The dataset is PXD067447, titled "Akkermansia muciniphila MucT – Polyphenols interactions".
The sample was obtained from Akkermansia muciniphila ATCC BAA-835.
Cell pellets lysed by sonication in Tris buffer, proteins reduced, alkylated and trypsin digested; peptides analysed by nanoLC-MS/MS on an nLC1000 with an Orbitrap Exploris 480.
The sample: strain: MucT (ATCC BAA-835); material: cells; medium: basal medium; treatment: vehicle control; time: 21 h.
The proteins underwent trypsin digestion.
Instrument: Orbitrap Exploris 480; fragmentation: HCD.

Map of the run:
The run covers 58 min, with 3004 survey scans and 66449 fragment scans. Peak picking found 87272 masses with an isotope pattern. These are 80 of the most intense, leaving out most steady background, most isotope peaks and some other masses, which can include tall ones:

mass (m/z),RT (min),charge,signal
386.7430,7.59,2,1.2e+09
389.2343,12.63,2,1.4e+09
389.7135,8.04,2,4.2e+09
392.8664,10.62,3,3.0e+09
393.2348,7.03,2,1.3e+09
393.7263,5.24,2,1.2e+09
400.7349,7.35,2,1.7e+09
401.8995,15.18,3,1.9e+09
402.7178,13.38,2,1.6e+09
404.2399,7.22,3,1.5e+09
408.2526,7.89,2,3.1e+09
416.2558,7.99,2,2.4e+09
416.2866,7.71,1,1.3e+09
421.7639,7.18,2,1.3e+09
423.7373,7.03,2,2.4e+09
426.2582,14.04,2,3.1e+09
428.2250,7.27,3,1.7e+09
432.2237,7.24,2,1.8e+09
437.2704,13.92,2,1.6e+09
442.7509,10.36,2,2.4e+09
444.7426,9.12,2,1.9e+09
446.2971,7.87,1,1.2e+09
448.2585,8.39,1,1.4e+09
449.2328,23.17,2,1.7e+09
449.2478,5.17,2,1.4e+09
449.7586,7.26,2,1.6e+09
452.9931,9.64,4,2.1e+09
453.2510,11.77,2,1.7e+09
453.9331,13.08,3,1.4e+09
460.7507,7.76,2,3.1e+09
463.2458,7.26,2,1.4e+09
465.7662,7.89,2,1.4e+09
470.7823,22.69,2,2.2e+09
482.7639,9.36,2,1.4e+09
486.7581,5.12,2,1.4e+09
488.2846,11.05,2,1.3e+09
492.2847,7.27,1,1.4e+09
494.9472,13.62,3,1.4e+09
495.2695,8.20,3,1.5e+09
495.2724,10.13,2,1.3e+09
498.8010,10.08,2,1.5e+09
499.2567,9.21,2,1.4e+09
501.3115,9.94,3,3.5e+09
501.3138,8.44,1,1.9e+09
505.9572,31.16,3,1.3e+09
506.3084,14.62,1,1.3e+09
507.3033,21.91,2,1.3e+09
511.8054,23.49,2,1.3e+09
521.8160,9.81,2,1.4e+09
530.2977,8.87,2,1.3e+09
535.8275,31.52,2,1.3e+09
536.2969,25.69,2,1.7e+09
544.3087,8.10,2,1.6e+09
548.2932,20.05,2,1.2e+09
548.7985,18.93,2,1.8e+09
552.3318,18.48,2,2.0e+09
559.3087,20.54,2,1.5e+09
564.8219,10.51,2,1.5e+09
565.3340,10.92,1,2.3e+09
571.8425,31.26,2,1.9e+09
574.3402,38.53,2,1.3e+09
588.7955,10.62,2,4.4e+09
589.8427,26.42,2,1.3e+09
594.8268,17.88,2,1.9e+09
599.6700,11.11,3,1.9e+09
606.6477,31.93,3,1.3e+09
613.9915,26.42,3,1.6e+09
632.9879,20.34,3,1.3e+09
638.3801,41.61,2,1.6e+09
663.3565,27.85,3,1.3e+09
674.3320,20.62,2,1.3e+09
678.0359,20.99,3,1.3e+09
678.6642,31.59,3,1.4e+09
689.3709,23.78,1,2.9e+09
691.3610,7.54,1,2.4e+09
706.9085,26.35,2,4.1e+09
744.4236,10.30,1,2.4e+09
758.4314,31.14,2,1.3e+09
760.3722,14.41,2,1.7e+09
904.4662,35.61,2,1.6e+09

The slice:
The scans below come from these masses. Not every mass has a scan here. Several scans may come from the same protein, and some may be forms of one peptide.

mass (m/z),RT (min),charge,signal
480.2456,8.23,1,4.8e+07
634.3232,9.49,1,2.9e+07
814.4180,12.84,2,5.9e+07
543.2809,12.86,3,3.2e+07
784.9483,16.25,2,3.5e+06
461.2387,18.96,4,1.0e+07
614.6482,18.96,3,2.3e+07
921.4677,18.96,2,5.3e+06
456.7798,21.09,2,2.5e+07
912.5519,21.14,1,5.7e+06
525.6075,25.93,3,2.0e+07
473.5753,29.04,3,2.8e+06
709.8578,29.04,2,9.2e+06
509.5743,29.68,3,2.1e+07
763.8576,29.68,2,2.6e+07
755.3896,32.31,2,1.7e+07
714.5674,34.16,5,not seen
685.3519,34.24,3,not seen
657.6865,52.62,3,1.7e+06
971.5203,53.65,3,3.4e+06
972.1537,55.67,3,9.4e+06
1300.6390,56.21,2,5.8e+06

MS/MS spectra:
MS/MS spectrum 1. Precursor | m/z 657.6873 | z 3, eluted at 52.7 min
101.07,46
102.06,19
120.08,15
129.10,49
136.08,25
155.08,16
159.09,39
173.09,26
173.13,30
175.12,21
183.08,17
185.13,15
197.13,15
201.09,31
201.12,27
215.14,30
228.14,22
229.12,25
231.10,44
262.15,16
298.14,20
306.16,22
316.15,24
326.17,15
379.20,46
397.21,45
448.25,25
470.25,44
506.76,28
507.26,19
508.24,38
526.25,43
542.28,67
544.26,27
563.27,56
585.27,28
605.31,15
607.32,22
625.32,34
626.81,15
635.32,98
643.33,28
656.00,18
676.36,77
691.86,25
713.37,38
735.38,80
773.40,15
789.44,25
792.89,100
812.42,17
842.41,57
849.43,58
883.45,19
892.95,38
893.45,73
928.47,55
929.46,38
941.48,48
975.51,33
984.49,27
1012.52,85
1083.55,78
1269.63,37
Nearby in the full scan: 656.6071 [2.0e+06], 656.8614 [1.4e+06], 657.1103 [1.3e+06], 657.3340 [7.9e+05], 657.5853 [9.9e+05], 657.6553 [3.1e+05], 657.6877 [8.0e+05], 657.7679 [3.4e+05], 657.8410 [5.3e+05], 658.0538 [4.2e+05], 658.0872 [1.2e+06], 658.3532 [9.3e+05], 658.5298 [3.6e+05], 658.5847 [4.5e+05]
Peak assignments: 175.12 -> y1 +R, 448.25 -> y4 +SSV, 563.27 -> y5 +D, 676.36 -> y6 +L, 789.44 -> y7 +L, 975.51 -> y9 +DA, 185.13 -> b2 +IA, 812.42 -> b8, 883.45 -> b9 +A, 102.06 -> E immonium
What it could be:
* IAVNGELDALDALLDSSVR | 0.90
Source protein: Ribosomal RNA small subunit methyltransferase H (rsmH, B2UPL0)
Probably co-isolated: EALTEVQASLDSLWAAVEKDAHSR/4 at m/z 657.34, with 201.09 -> b2, 262.15 -> y2, 470.25 -> y4, 544.26 -> b5, 585.27 -> y5, 643.33 -> b6, 713.37 -> y6, 842.41 -> y7, 929.46 -> b9, 941.48 -> y8, 1012.52 -> y9, 1083.55 -> y10, 1269.63 -> y11

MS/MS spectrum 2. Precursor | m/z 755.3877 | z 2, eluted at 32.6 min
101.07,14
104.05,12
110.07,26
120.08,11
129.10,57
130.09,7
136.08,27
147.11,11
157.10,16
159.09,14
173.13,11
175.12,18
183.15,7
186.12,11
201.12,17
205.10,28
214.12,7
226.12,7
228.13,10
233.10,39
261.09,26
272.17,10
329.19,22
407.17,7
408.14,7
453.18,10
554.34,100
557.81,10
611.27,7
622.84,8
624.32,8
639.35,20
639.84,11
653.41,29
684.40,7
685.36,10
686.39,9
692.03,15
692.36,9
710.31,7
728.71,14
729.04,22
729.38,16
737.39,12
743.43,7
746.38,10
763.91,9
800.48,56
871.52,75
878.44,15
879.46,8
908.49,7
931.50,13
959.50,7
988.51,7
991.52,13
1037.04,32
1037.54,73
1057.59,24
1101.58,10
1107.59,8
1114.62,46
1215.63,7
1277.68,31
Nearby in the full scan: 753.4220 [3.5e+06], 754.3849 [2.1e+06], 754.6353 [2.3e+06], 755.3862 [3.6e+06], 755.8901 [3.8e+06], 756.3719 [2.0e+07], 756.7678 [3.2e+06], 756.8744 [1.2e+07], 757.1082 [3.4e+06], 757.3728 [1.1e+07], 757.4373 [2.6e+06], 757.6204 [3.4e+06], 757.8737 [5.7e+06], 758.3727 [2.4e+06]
Peak assignments: 175.12 -> y1 +R, 329.19 -> y3 +PG, 554.34 -> y5 +PK, 653.41 -> y6 +V, 800.48 -> y7 +F, 871.52 -> y8 +A, 1057.59 -> y9 +W, 1114.62 -> y10 +G, 557.81 -> y10(2+), 1277.68 -> y11 +Y, 233.10 -> b2 +TM, 453.18 -> b4 +YG, 205.10 -> a2, 746.38 -> precursor-H2O(2+), 407.17 -> int(YGW), 104.05 -> M immonium, 120.08 -> F immonium, 136.08 -> Y immonium, 159.09 -> W immonium
What it could be:
* TMYGWAFVPKPGR | 0.99
Source protein: Beta-lactamase domain protein (Amuc_0878, B2UQH6)

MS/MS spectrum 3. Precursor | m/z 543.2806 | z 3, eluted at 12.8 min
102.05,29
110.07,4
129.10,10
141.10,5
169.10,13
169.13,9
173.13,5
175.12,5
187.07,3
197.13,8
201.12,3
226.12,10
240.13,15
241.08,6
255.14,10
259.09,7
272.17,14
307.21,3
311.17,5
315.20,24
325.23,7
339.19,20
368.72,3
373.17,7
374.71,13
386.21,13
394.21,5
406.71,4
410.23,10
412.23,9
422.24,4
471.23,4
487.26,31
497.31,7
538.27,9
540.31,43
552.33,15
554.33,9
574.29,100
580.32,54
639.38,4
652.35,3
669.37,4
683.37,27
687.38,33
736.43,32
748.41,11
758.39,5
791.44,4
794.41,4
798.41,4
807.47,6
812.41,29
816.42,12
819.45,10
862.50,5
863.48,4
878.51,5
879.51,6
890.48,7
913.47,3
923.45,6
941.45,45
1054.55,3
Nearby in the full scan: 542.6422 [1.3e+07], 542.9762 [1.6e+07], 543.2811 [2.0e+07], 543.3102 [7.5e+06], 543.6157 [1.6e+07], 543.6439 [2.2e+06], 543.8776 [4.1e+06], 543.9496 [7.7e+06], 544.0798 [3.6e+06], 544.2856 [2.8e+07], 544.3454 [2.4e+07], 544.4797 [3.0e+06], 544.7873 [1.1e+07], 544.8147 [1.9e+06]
Peak assignments: 175.12 -> y1 +R, 272.17 -> y2 +P, 386.21 -> y3 +N, 487.26 -> y4 +T, 574.29 -> y5 +S, 687.38 -> y6 +L, 816.42 -> y7 +E, 325.23 -> b3 +KPV, 497.31 -> b5 +TA, 554.33 -> b6 +G, 683.37 -> b7 +E, 812.41 -> b8 +E, 406.71 -> b8(2+), 941.45 -> b9 +E, 471.23 -> b9(2+), 1054.55 -> b10 +L, 255.14 -> y2-NH3, 669.37 -> y6-H2O, 798.41 -> y7-H2O, 307.21 -> b3-H2O, 794.41 -> b8-H2O, 923.45 -> b9-H2O, 169.13 -> int(PV-CO), 173.13 -> int(VT-CO), 187.07 -> int(GE), 197.13 -> int(PV), 201.12 -> int(VT), 241.08 -> int(EE-H2O), 259.09 -> int(EE), 102.05 -> E immonium
What it could be:
* KPVTAGEEELSTNPR | 0.99
Source protein: Ribosomal RNA small subunit methyltransferase H (rsmH, B2UPL0)
Probably co-isolated: RAPSPAPAAAPVPQPAK/3 at m/z 542.64, with 315.20 -> y3, 412.23 -> b4, 540.31 -> y5, 580.32 -> b6, 639.38 -> y6, 736.43 -> y7, 748.41 -> b8, 807.47 -> y8, 819.45 -> b9, 878.51 -> y9, 890.48 -> b10

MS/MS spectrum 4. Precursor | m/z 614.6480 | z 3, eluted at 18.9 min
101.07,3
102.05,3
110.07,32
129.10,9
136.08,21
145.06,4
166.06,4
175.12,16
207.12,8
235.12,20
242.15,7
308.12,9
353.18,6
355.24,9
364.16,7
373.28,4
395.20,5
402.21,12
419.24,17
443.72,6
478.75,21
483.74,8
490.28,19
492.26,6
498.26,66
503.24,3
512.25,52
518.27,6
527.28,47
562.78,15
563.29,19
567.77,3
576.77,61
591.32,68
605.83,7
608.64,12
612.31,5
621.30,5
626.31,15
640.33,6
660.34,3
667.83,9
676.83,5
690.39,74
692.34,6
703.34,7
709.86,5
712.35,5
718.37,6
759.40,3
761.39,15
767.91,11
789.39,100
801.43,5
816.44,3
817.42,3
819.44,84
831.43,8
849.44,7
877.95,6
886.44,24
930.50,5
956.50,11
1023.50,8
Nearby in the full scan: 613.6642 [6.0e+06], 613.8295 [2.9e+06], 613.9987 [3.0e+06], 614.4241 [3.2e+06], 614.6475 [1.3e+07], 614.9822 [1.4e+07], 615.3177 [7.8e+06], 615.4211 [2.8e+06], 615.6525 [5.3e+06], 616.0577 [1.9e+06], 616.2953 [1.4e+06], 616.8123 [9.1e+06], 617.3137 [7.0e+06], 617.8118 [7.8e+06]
Peak assignments: 175.12 -> y1 +R, 419.24 -> y3 +PF, 490.28 -> y4 +A, 591.32 -> y5 +T, 690.39 -> y6 +V, 819.44 -> y7 +E, 956.50 -> y8 +H, 478.75 -> y8(2+), 527.28 -> y9(2+) +P, 640.33 -> y11(2+) +PE, 718.37 -> y12(2+) +R, 767.91 -> y13(2+) +V, 849.44 -> y14(2+) +Y, 877.95 -> y15(2+) +G, 145.06 -> b2 +SG, 308.12 -> b3 +Y, 660.34 -> b6 +VRP, 789.39 -> b7 +E, 395.20 -> b7(2+), 886.44 -> b8 +P, 443.72 -> b8(2+), 1023.50 -> b9 +H, 512.25 -> b9(2+), 576.77 -> b10(2+) +E, 626.31 -> b11(2+) +V, 676.83 -> b12(2+) +T, 712.35 -> b13(2+) +A, 402.21 -> y3-NH3, 801.43 -> y7-H2O, 518.27 -> y9-H2O(2+), 709.86 -> y12-NH3(2+), 759.40 -> y13-NH3(2+), 567.77 -> b10-H2O(2+), 667.83 -> b12-H2O(2+), 703.34 -> b13-H2O(2+), 761.39 -> a7, 608.64 -> precursor-H2O(3+), 207.12 -> int(PH-CO), 235.12 -> int(PH), 364.16 -> int(EPH), 102.05 -> E immonium, 110.07 -> H immonium, 136.08 -> Y immonium
What it could be:
* SGYVRPEPHEVTAPFR | 0.99
Source protein: Beta-lactamase domain protein (Amuc_0878, B2UQH6)

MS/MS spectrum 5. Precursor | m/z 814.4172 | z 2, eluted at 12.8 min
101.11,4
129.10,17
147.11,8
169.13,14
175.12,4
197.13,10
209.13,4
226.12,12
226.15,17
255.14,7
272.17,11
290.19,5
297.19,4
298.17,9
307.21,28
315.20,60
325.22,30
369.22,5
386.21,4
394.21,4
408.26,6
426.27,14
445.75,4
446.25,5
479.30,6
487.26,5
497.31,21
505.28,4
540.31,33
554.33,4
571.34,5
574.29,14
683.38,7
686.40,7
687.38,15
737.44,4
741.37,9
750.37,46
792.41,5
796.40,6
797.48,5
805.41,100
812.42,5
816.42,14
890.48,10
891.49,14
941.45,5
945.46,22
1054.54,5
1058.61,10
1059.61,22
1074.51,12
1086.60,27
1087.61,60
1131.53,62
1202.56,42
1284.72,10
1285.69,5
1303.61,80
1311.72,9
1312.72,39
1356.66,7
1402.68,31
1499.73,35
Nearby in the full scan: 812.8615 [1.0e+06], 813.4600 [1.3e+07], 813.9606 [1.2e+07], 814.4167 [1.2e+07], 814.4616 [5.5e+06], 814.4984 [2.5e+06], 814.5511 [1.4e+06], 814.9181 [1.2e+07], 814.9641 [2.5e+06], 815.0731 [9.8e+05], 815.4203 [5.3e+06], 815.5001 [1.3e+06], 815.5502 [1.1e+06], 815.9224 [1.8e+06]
Same neutral mass as scan 3, at another charge and at about the same time. Recurring here: that scan's b10, y1, y2, y3, y4, y5, y6 and y7.
Peak assignments: 175.12 -> y1 +R, 272.17 -> y2 +P, 386.21 -> y3 +N, 487.26 -> y4 +T, 574.29 -> y5 +S, 687.38 -> y6 +L, 816.42 -> y7 +E, 945.46 -> y8 +E, 1074.51 -> y9 +E, 1131.53 -> y10 +G, 1202.56 -> y11 +A, 1303.61 -> y12 +T, 1402.68 -> y13 +V, 1499.73 -> y14 +P, 750.37 -> y14(2+), 226.15 -> b2 +KP, 325.22 -> b3 +V, 426.27 -> b4 +T, 497.31 -> b5 +A, 554.33 -> b6 +G, 683.38 -> b7 +E, 812.42 -> b8 +E, 941.45 -> b9 +E, 1054.54 -> b10 +L, 1356.66 -> b13 +STN, 255.14 -> y2-NH3, 741.37 -> y14-H2O(2+), 209.13 -> b2-NH3, 307.21 -> b3-H2O, 408.26 -> b4-H2O, 479.30 -> b5-H2O, 101.11 -> a1, 805.41 -> precursor-H2O(2+), 169.13 -> int(PV-CO), 197.13 -> int(PV), 298.17 -> int(PVT)
What it could be:
* KPVTAGEEELSTNPR | 0.99
Source protein: Ribosomal RNA small subunit methyltransferase H (rsmH, B2UPL0)
Probably co-isolated: RAPSPAPAAAPVPQPAK/2 at m/z 813.46, with 147.11 -> y1, 315.20 -> y3, 540.31 -> y5, 890.48 -> b10, 1086.60 -> b12, 1311.72 -> b14

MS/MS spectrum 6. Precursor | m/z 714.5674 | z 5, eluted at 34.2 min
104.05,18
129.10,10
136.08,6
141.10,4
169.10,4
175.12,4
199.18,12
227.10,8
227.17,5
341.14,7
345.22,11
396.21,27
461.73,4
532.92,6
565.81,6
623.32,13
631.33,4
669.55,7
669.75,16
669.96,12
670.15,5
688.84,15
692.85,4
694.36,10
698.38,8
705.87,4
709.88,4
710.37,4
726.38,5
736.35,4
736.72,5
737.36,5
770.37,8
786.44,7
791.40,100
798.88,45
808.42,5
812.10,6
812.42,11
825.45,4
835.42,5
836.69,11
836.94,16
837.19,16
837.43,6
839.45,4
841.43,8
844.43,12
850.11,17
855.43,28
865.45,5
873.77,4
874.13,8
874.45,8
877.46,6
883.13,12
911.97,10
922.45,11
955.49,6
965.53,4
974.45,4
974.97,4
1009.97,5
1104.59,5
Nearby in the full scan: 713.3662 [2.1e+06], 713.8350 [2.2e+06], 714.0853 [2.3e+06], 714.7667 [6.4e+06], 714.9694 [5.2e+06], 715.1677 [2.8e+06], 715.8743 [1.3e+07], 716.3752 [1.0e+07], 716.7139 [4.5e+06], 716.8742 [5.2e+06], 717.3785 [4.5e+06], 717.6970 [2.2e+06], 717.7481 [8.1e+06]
Peak assignments: 175.12 -> y1 +R, 345.22 -> y3 +GL, 623.32 -> y5 +YD, 694.36 -> y6 +A, 791.40 -> y7 +P, 396.21 -> y7(2+), 922.45 -> y8 +M, 461.73 -> y8(2+), 565.81 -> b10(2+), 631.33 -> b11(2+) +M, 688.84 -> b12(2+) +D, 770.37 -> b13(2+) +Y, 798.88 -> b14(2+) +G, 532.92 -> b14(3+), 855.43 -> b15(2+) +I, 911.97 -> b16(2+) +L, 955.49 -> b17(2+) +S, 1104.59 -> b20(2+) +GKL, 736.72 -> b20(3+), 812.10 -> b22(3+) +PE, 850.11 -> b23(3+) +N, 883.13 -> b24(3+) +V, 141.10 -> int(PA-CO), 169.10 -> int(PA), 199.18 -> int(IL-CO), 227.10 -> int(PE), 227.17 -> int(IL), 341.14 -> int(PEN), 104.05 -> M immonium, 136.08 -> Y immonium, 812.42 -> b22(3+) iso1
What it could be:
* RAVLTHLSHDMDYGILSGKLPENVMPAYDGLR | 0.99
Source protein: Beta-lactamase domain protein (Amuc_0878, B2UQH6)

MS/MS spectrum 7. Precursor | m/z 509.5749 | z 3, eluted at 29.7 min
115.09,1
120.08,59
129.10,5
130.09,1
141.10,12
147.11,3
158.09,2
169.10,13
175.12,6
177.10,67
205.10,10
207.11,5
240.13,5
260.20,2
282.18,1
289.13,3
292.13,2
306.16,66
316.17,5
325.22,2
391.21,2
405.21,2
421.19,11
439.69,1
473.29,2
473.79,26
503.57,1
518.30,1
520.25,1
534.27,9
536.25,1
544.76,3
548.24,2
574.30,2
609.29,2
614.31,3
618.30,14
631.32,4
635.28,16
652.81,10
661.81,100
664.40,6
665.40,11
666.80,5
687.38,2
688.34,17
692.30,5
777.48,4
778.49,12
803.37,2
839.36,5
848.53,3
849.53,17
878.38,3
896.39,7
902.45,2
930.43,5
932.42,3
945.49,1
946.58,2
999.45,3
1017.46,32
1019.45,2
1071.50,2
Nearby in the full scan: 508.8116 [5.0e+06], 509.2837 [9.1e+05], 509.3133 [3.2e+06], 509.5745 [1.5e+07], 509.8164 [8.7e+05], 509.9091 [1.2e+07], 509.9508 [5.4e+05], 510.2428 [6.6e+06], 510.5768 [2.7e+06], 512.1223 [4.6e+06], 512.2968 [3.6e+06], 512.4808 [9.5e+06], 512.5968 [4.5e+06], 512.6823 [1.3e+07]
Peak assignments: 175.12 -> y1 +R, 306.16 -> y2 +M, 421.19 -> y3 +D, 534.27 -> y4 +L, 631.32 -> y5 +P, 316.17 -> y5(2+), 688.34 -> y6 +G, 803.37 -> y7 +D, 544.76 -> y9(2+) +RE, 618.30 -> y10(2+) +F, 661.81 -> y11(2+) +S, 205.10 -> b2 +GF, 292.13 -> b3 +S, 896.39 -> b8, 158.09 -> y1-NH3, 289.13 -> y2-NH3, 1071.50 -> y9-NH3, 536.25 -> y9-NH3(2+), 609.29 -> y10-H2O(2+), 652.81 -> y11-H2O(2+), 878.38 -> b8-H2O, 439.69 -> b8-H2O(2+), 177.10 -> a2, 503.57 -> precursor-H2O(3+), 391.21 -> int(SFR), 520.25 -> int(SFRE), 548.24 -> int(FRED), 120.08 -> F immonium
What it could be:
* GFSFREDGPLDMR | 0.99
Source protein: Ribosomal RNA small subunit methyltransferase H (rsmH, B2UPL0)
Probably co-isolated: APALGYAILK/2 at m/z 508.81, with 147.11 -> y1, 169.10 -> b2, 240.13 -> b3, 260.20 -> y2, 664.40 -> y6, 777.48 -> y7, 848.53 -> y8

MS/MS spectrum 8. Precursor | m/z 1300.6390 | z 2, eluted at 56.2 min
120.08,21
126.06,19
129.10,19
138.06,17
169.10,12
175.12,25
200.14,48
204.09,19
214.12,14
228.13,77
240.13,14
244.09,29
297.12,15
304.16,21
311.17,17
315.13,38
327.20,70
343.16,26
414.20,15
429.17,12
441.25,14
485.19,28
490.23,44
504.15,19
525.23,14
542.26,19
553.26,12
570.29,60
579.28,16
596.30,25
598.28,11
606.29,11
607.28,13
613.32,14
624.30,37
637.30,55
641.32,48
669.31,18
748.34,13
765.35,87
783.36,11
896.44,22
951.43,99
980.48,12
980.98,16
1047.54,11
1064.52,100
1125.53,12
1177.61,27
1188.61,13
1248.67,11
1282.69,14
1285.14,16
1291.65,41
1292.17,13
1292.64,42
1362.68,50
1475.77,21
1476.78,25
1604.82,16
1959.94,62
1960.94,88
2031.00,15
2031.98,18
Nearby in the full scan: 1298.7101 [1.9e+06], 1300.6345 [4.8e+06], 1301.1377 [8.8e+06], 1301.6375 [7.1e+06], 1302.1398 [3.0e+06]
Peak assignments: 175.12 -> y1 +R, 304.16 -> y2 +E, 490.23 -> y4 +GE, 637.30 -> y5 +F, 765.35 -> y6 +Q, 951.43 -> y7 +W, 1064.52 -> y8 +L, 1177.61 -> y9 +I, 1291.65 -> y10 +N, 1362.68 -> y11 +A, 1475.77 -> y12 +I, 1604.82 -> y13 +E, 1959.94 -> y16 +PEE, 980.48 -> y16(2+), 2031.00 -> y17 +A, 228.13 -> b2 +NL, 327.20 -> b3 +V, 441.25 -> b4 +N, 570.29 -> b5 +E, 641.32 -> b6 +A, 553.26 -> b5-NH3, 624.30 -> b6-NH3, 200.14 -> a2, 169.10 -> int(AP), 214.12 -> int(VN), 244.09 -> int(NE), 297.12 -> int(NEA-H2O), 315.13 -> int(NEA), 343.16 -> int(VNE), 414.20 -> int(VNEA), 485.19 -> int(PEEE), 669.31 -> int(PEEEIA), 120.08 -> F immonium, 980.98 -> y16(2+) iso1, 1292.64 -> y10 iso1, 1476.78 -> y12 iso1, 1960.94 -> y16 iso1
What it could be:
* NLVNEAPEEEIANILWQFGEER | 0.99
Source protein: Ribosomal RNA small subunit methyltransferase H (rsmH, B2UPL0)

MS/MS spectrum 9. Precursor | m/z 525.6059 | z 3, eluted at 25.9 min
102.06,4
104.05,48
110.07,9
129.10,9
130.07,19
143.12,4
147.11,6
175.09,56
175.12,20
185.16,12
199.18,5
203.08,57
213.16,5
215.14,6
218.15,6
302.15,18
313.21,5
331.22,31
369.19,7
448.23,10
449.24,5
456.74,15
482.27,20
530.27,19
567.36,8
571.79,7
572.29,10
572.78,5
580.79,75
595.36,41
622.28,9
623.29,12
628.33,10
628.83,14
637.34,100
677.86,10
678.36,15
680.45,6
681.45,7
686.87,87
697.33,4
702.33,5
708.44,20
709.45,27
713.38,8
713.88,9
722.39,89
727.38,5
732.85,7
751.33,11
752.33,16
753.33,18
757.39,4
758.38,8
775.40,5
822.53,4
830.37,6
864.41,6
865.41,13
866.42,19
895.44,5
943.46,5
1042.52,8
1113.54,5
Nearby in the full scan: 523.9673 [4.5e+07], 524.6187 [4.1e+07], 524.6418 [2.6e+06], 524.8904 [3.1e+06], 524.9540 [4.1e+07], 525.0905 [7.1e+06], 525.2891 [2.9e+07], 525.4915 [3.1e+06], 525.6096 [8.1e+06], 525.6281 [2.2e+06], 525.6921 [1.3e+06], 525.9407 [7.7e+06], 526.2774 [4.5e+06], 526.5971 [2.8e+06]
Peak assignments: 175.12 -> y1 +R, 331.22 -> y2 +R, 775.40 -> y6, 456.74 -> y7(2+) +H, 530.27 -> y8(2+) +F, 580.79 -> y9(2+) +T, 637.34 -> y10(2+) +I, 686.87 -> y11(2+) +V, 722.39 -> y12(2+) +A, 203.08 -> b2 +MA, 302.15 -> b3 +V, 313.21 -> y2-H2O, 757.39 -> y6-H2O, 758.38 -> y6-NH3, 895.44 -> y7-NH3, 1042.52 -> y8-NH3, 571.79 -> y9-H2O(2+), 628.33 -> y10-H2O(2+), 628.83 -> y10-NH3(2+), 677.86 -> y11-H2O(2+), 678.36 -> y11-NH3(2+), 713.38 -> y12-H2O(2+), 713.88 -> y12-NH3(2+), 175.09 -> a2, 185.16 -> int(VI-CO), 213.16 -> int(VI), 215.14 -> int(IT), 102.06 -> E immonium, 104.05 -> M immonium, 110.07 -> H immonium
What it could be:
* MAVITFHSLEDRR | 0.90
Source protein: Ribosomal RNA small subunit methyltransferase H (rsmH, B2UPL0)

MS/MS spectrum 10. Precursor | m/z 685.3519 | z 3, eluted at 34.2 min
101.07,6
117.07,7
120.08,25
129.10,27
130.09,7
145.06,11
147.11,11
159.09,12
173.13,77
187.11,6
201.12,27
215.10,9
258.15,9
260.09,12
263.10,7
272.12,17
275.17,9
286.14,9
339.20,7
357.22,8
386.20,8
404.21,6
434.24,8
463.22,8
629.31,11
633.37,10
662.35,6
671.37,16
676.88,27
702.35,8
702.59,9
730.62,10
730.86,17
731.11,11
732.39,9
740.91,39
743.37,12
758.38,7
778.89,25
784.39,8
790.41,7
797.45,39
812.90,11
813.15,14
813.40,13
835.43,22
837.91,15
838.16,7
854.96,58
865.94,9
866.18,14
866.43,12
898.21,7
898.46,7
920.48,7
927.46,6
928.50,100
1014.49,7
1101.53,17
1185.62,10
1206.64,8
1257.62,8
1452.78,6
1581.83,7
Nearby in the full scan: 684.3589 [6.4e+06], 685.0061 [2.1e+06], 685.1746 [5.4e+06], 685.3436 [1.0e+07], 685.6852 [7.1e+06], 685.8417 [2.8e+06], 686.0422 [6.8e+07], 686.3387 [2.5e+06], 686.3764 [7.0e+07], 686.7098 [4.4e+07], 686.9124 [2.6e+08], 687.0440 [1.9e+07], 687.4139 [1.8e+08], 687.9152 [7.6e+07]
Peak assignments: 434.24 -> y4, 662.35 -> y6 +LD, 790.41 -> y7 +Q, 927.46 -> y8 +H, 1014.49 -> y9 +S, 1101.53 -> y10 +S, 1257.62 -> y12 +GV, 629.31 -> y12(2+), 743.37 -> y14(2+) +DL, 778.89 -> y15(2+) +A, 835.43 -> y16(2+) +L, 920.48 -> y18(2+) +GL, 215.10 -> b2 +VD, 272.12 -> b3 +G, 187.11 -> a2, 286.14 -> int(DGL), 101.07 -> Q immonium
What it could be:
* VDGLLADLGVSSHQLDTASR | 0.90
Source protein: Ribosomal RNA small subunit methyltransferase H (rsmH, B2UPL0)

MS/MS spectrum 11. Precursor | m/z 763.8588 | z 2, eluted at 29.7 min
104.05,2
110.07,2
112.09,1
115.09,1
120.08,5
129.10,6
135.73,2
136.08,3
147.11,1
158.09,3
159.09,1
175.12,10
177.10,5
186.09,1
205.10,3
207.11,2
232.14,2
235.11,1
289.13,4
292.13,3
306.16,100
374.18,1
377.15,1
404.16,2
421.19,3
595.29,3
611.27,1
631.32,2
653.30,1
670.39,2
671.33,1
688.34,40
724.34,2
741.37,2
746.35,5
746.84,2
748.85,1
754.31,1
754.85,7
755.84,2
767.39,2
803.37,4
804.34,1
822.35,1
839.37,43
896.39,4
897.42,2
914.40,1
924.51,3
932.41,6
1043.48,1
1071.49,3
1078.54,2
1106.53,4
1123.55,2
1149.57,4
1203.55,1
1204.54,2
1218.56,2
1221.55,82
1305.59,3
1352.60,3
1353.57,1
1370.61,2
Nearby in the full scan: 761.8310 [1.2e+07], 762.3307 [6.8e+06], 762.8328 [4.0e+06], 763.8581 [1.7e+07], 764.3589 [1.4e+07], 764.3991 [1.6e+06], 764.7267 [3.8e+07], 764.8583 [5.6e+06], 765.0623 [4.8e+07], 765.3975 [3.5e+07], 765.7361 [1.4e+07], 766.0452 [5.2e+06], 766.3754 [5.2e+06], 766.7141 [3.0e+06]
Same neutral mass as scan 7, in a different charge state and at about the same time. Recurring here: that scan's b3, b8, y1, y2, y3, y5, y6 and y7.
Peak assignments: 175.12 -> y1 +R, 306.16 -> y2 +M, 421.19 -> y3 +D, 631.32 -> y5 +PL, 688.34 -> y6 +G, 803.37 -> y7 +D, 932.41 -> y8 +E, 205.10 -> b2 +GF, 292.13 -> b3 +S, 595.29 -> b5 +FR, 724.34 -> b6 +E, 839.37 -> b7 +D, 896.39 -> b8 +G, 1106.53 -> b10 +PL, 1221.55 -> b11 +D, 611.27 -> b11(2+), 1352.60 -> b12 +M, 158.09 -> y1-NH3, 289.13 -> y2-NH3, 404.16 -> y3-NH3, 914.40 -> y8-H2O, 1071.49 -> y9-NH3, 1218.56 -> y10-NH3, 1305.59 -> y11-NH3, 653.30 -> y11-NH3(2+), 822.35 -> b7-NH3, 1203.55 -> b11-H2O, 1204.54 -> b11-NH3, 177.10 -> a2, 754.85 -> precursor-H2O(2+), 207.11 -> int(FS-CO), 235.11 -> int(FS), 104.05 -> M immonium, 112.09 -> R-NH3 immonium, 120.08 -> F immonium
What it could be:
* GFSFREDGPLDMR | 0.99
Source protein: Ribosomal RNA small subunit methyltransferase H (rsmH, B2UPL0)

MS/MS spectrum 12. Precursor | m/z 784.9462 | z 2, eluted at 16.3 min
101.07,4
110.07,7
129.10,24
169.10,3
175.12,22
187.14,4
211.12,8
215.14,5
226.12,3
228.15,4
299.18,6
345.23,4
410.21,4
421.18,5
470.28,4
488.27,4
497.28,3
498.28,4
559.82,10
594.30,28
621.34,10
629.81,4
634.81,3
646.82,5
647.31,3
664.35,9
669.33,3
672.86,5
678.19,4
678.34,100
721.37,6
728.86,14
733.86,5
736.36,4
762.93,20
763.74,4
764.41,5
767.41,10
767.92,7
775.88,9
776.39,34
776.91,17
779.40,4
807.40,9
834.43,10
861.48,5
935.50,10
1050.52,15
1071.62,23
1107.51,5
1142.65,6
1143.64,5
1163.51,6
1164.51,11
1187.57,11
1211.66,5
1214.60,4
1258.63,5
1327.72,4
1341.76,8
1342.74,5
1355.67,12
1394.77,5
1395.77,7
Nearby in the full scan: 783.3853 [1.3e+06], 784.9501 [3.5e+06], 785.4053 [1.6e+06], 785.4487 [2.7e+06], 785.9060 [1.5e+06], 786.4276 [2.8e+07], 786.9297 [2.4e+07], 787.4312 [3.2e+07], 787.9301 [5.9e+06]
Peak assignments: 175.12 -> y1 +R, 861.48 -> y8, 1071.62 -> y10 +PI, 1142.65 -> y11 +A, 1341.76 -> y13 +AQ, 228.15 -> b2 +AR, 299.18 -> b3 +A, 498.28 -> b5 +QA, 1394.77 -> b14, 470.28 -> y4-NH3, 211.12 -> b2-NH3, 410.21 -> b4-NH3, 497.28 -> b10-H2O(2+), 101.07 -> Q immonium, 1395.77 -> b14 iso1
What it could be:
* ARAQAPITTTAQLAR | 0.90
Source protein: Ribosomal RNA small subunit methyltransferase H (rsmH, B2UPL0)
Probably co-isolated: ITPAHDKADFEIGR/2 at m/z 785.40, with 215.14 -> b2, 345.23 -> y3, 621.34 -> y5, 736.36 -> y6, 807.40 -> y7, 935.50 -> y8, 1050.52 -> y9, 1187.57 -> y10, 1355.67 -> y12

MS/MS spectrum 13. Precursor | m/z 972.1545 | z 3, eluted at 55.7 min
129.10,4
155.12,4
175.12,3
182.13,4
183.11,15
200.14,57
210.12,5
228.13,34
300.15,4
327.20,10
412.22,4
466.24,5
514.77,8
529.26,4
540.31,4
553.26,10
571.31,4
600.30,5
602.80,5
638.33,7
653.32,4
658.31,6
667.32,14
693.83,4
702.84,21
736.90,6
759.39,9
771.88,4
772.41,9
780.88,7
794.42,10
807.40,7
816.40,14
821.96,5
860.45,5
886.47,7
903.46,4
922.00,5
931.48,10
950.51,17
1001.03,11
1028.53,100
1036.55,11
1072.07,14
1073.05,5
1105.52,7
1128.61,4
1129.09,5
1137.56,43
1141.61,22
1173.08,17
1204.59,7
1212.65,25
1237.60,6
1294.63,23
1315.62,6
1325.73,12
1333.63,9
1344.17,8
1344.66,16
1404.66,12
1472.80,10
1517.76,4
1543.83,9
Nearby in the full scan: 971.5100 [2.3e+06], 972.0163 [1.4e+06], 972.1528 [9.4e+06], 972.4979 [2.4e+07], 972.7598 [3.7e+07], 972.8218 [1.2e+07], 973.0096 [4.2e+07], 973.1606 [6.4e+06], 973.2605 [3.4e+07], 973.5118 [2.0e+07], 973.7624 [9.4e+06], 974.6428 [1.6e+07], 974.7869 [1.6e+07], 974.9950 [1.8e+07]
Against scan 8, the neutral mass is about 314.18 Da heavier. Shared peaks include that scan's b2, b3 and y1. Moved by the same mass, divided by the ion's charge: scan 8's y16(2+) to 1137.56 (y19(2+) here).
Peak assignments: 175.12 -> y1 +R, 1137.56 -> y19(2+), 1173.08 -> y20(2+) +A, 1237.60 -> y21(2+) +E, 1294.63 -> y22(2+) +N, 1344.17 -> y23(2+) +V, 228.13 -> b2 +NL, 327.20 -> b3 +V, 886.47 -> y15-H2O(2+), 210.12 -> b2-H2O, 553.26 -> b5-NH3, 200.14 -> a2, 1344.66 -> y23(2+) iso1
What it could be:
* NLVNEAPEEEIANILWQFGEERASR | 0.90
Source protein: Ribosomal RNA small subunit methyltransferase H (rsmH, B2UPL0)

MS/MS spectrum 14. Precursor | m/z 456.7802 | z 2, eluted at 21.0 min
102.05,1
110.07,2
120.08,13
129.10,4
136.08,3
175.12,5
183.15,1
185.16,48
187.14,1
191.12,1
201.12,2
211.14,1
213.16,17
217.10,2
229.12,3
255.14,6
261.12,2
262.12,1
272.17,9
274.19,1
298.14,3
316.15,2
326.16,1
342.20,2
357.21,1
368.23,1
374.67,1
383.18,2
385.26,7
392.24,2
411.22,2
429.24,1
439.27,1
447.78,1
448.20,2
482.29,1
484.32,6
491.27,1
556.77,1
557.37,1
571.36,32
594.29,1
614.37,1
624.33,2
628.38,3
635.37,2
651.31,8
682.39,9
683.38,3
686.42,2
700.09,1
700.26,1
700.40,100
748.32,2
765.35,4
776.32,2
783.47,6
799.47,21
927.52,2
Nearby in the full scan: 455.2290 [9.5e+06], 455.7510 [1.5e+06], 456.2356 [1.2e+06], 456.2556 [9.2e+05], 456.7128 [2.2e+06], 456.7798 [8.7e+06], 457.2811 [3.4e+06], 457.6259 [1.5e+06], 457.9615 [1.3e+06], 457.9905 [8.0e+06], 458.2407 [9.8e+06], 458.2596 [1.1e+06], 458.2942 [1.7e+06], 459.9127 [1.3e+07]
Peak assignments: 175.12 -> y1 +R, 272.17 -> y2 +P, 385.26 -> y3 +L, 484.32 -> y4 +V, 571.36 -> y5 +S, 700.40 -> y6 +E, 799.47 -> y7 +V, 213.16 -> b2 +IV, 342.20 -> b3 +E, 429.24 -> b4 +S, 255.14 -> y2-NH3, 368.23 -> y3-NH3, 682.39 -> y6-H2O, 411.22 -> b4-H2O, 185.16 -> a2, 183.15 -> int(LP-CO), 201.12 -> int(VE-CO), 211.14 -> int(LP), 229.12 -> int(VE), 298.14 -> int(VES-H2O), 316.15 -> int(VES), 102.05 -> E immonium
What it could be:
* IVESVLPR | 0.99
Source protein: Ribosomal RNA small subunit methyltransferase H (rsmH, B2UPL0)

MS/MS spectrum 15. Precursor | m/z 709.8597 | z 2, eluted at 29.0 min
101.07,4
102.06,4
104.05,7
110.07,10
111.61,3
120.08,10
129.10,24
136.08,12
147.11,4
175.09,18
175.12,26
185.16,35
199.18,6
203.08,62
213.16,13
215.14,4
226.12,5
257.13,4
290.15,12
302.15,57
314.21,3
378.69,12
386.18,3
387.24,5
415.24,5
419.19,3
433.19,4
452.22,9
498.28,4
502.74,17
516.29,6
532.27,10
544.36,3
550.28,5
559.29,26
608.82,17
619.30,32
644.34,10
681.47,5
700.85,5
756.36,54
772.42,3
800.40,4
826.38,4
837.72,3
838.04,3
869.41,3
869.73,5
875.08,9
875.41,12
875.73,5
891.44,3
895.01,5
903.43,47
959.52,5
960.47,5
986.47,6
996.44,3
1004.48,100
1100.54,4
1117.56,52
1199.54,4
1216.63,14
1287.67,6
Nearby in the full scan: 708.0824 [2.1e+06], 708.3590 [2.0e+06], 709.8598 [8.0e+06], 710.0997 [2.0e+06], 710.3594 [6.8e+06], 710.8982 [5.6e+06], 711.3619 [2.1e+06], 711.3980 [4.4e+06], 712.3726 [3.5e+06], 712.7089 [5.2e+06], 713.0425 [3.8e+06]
Against scan 9, the neutral mass is about 156.09 Da lighter. Recurring here: that scan's b2, b3 and y1. Shifted by that mass, divided by the ion's charge: scan 9's y6 to 619.30 (y5 here), y7(2+) to 378.69 (y6(2+) here), y8(2+) to 452.22 (y7(2+) here), y9(2+) to 502.74 (y8(2+) here), y10(2+) to 559.29 (y9(2+) here).
Peak assignments: 175.12 -> y1 +R, 290.15 -> y2 +D, 419.19 -> y3 +E, 532.27 -> y4 +L, 619.30 -> y5 +S, 756.36 -> y6 +H, 378.69 -> y6(2+), 903.43 -> y7 +F, 452.22 -> y7(2+), 1004.48 -> y8 +T, 502.74 -> y8(2+), 1117.56 -> y9 +I, 559.29 -> y9(2+), 1216.63 -> y10 +V, 608.82 -> y10(2+), 1287.67 -> y11 +A, 644.34 -> y11(2+), 203.08 -> b2 +MA, 302.15 -> b3 +V, 415.24 -> b4 +I, 516.29 -> b5 +T, 986.47 -> y8-H2O, 1100.54 -> y9-NH3, 550.28 -> y9-H2O(2+), 175.09 -> a2, 387.24 -> a4, 700.85 -> precursor-H2O(2+), 185.16 -> int(VI-CO), 213.16 -> int(VI), 215.14 -> int(IT), 314.21 -> int(VIT), 386.18 -> int(TFH), 102.06 -> E immonium, 104.05 -> M immonium, 110.07 -> H immonium, 120.08 -> F immonium
What it could be:
* MAVITFHSLEDR | 0.99
Source protein: Ribosomal RNA small subunit methyltransferase H (rsmH, B2UPL0)

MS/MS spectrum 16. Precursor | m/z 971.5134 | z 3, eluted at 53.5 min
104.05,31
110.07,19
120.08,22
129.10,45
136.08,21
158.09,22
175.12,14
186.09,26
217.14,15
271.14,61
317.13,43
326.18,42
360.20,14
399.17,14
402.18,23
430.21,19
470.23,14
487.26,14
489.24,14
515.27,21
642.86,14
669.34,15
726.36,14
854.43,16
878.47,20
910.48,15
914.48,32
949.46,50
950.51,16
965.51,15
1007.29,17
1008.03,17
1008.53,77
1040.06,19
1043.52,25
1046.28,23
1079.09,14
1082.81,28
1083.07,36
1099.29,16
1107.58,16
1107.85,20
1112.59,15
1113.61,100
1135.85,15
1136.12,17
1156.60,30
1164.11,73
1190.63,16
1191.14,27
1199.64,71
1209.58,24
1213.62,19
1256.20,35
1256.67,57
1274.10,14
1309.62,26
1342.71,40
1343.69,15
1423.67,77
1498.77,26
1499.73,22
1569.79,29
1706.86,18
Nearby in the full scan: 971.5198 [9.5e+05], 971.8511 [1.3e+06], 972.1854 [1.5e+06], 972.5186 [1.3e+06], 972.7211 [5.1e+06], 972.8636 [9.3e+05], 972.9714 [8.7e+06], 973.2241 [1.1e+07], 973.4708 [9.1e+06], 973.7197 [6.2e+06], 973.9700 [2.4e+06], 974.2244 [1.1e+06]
Peak assignments: 175.12 -> y1 +R, 360.20 -> y4 +AGG, 489.24 -> y5 +E, 878.47 -> y8 +YLL, 1112.59 -> y10 +YA, 1213.62 -> y11 +T, 1498.77 -> y14 +GVE, 1569.79 -> y15 +A, 1706.86 -> y16 +H, 910.48 -> y17(2+) +L, 1008.53 -> y19(2+) +PV, 1113.61 -> y21(2+) +PL, 1164.11 -> y22(2+) +T, 1199.64 -> y23(2+) +A, 1256.20 -> y24(2+) +L, 271.14 -> b3 +VGN, 402.18 -> b4 +M, 515.27 -> b5 +L, 158.09 -> y1-NH3, 1190.63 -> y23-H2O(2+), 1191.14 -> y23-NH3(2+), 669.34 -> b7-H2O, 129.10 -> a2, 965.51 -> precursor-H2O(3+), 186.09 -> int(AGG), 430.21 -> int(NMLA), 104.05 -> M immonium, 110.07 -> H immonium, 136.08 -> Y immonium
What it could be:
* VGNMLATPLPVLHAGVETYAYLLEAGGR | 0.99
Source protein: Beta-lactamase domain protein (Amuc_0878, B2UQH6)

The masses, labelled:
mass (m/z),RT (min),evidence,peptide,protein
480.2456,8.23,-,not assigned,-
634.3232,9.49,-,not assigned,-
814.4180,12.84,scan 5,KPVTAGEEELSTNPR,rsmH
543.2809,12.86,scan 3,KPVTAGEEELSTNPR,rsmH
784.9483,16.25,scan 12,ARAQAPITTTAQLAR,rsmH
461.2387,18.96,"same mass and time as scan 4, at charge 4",SGYVRPEPHEVTAPFR,Beta-lactamase domain protein (B2UQH6)
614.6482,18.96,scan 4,SGYVRPEPHEVTAPFR,Beta-lactamase domain protein (B2UQH6)
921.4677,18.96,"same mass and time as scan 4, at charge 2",SGYVRPEPHEVTAPFR,Beta-lactamase domain protein (B2UQH6)
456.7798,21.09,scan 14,IVESVLPR,rsmH
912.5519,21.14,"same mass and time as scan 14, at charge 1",IVESVLPR,rsmH
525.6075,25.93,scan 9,MAVITFHSLEDRR,rsmH
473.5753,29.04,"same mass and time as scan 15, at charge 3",MAVITFHSLEDR,rsmH
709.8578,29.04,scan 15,MAVITFHSLEDR,rsmH
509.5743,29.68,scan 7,GFSFREDGPLDMR,rsmH
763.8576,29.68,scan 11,GFSFREDGPLDMR,rsmH
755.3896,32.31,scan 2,TMYGWAFVPKPGR,Beta-lactamase domain protein (B2UQH6)
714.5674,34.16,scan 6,RAVLTHLSHDMDYGILSGKLPENVMPAYDGLR,Beta-lactamase domain protein (B2UQH6)
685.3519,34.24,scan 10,VDGLLADLGVSSHQLDTASR,rsmH
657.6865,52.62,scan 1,IAVNGELDALDALLDSSVR,rsmH
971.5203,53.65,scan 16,VGNMLATPLPVLHAGVETYAYLLEAGGR,Beta-lactamase domain protein (B2UQH6)
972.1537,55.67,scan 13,NLVNEAPEEEIANILWQFGEERASR,rsmH
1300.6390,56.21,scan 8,NLVNEAPEEEIANILWQFGEER,rsmH

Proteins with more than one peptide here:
- Scans 1, 3, 5, 7, 8, 9, 10, 11, 12, 13, 14 and 15: 10 peptides of Ribosomal RNA small subunit methyltransferase H (rsmH, B2UPL0). These scans cover residues 306-338, 349-373, 382-404, 420-438, 446-458 and 493-507 of its 520 residues.
- Scans 2, 4, 6 and 16: 4 peptides of Beta-lactamase domain protein (Amuc_0878, B2UQH6). These scans cover residues 115-171 and 226-257 of its 261 residues.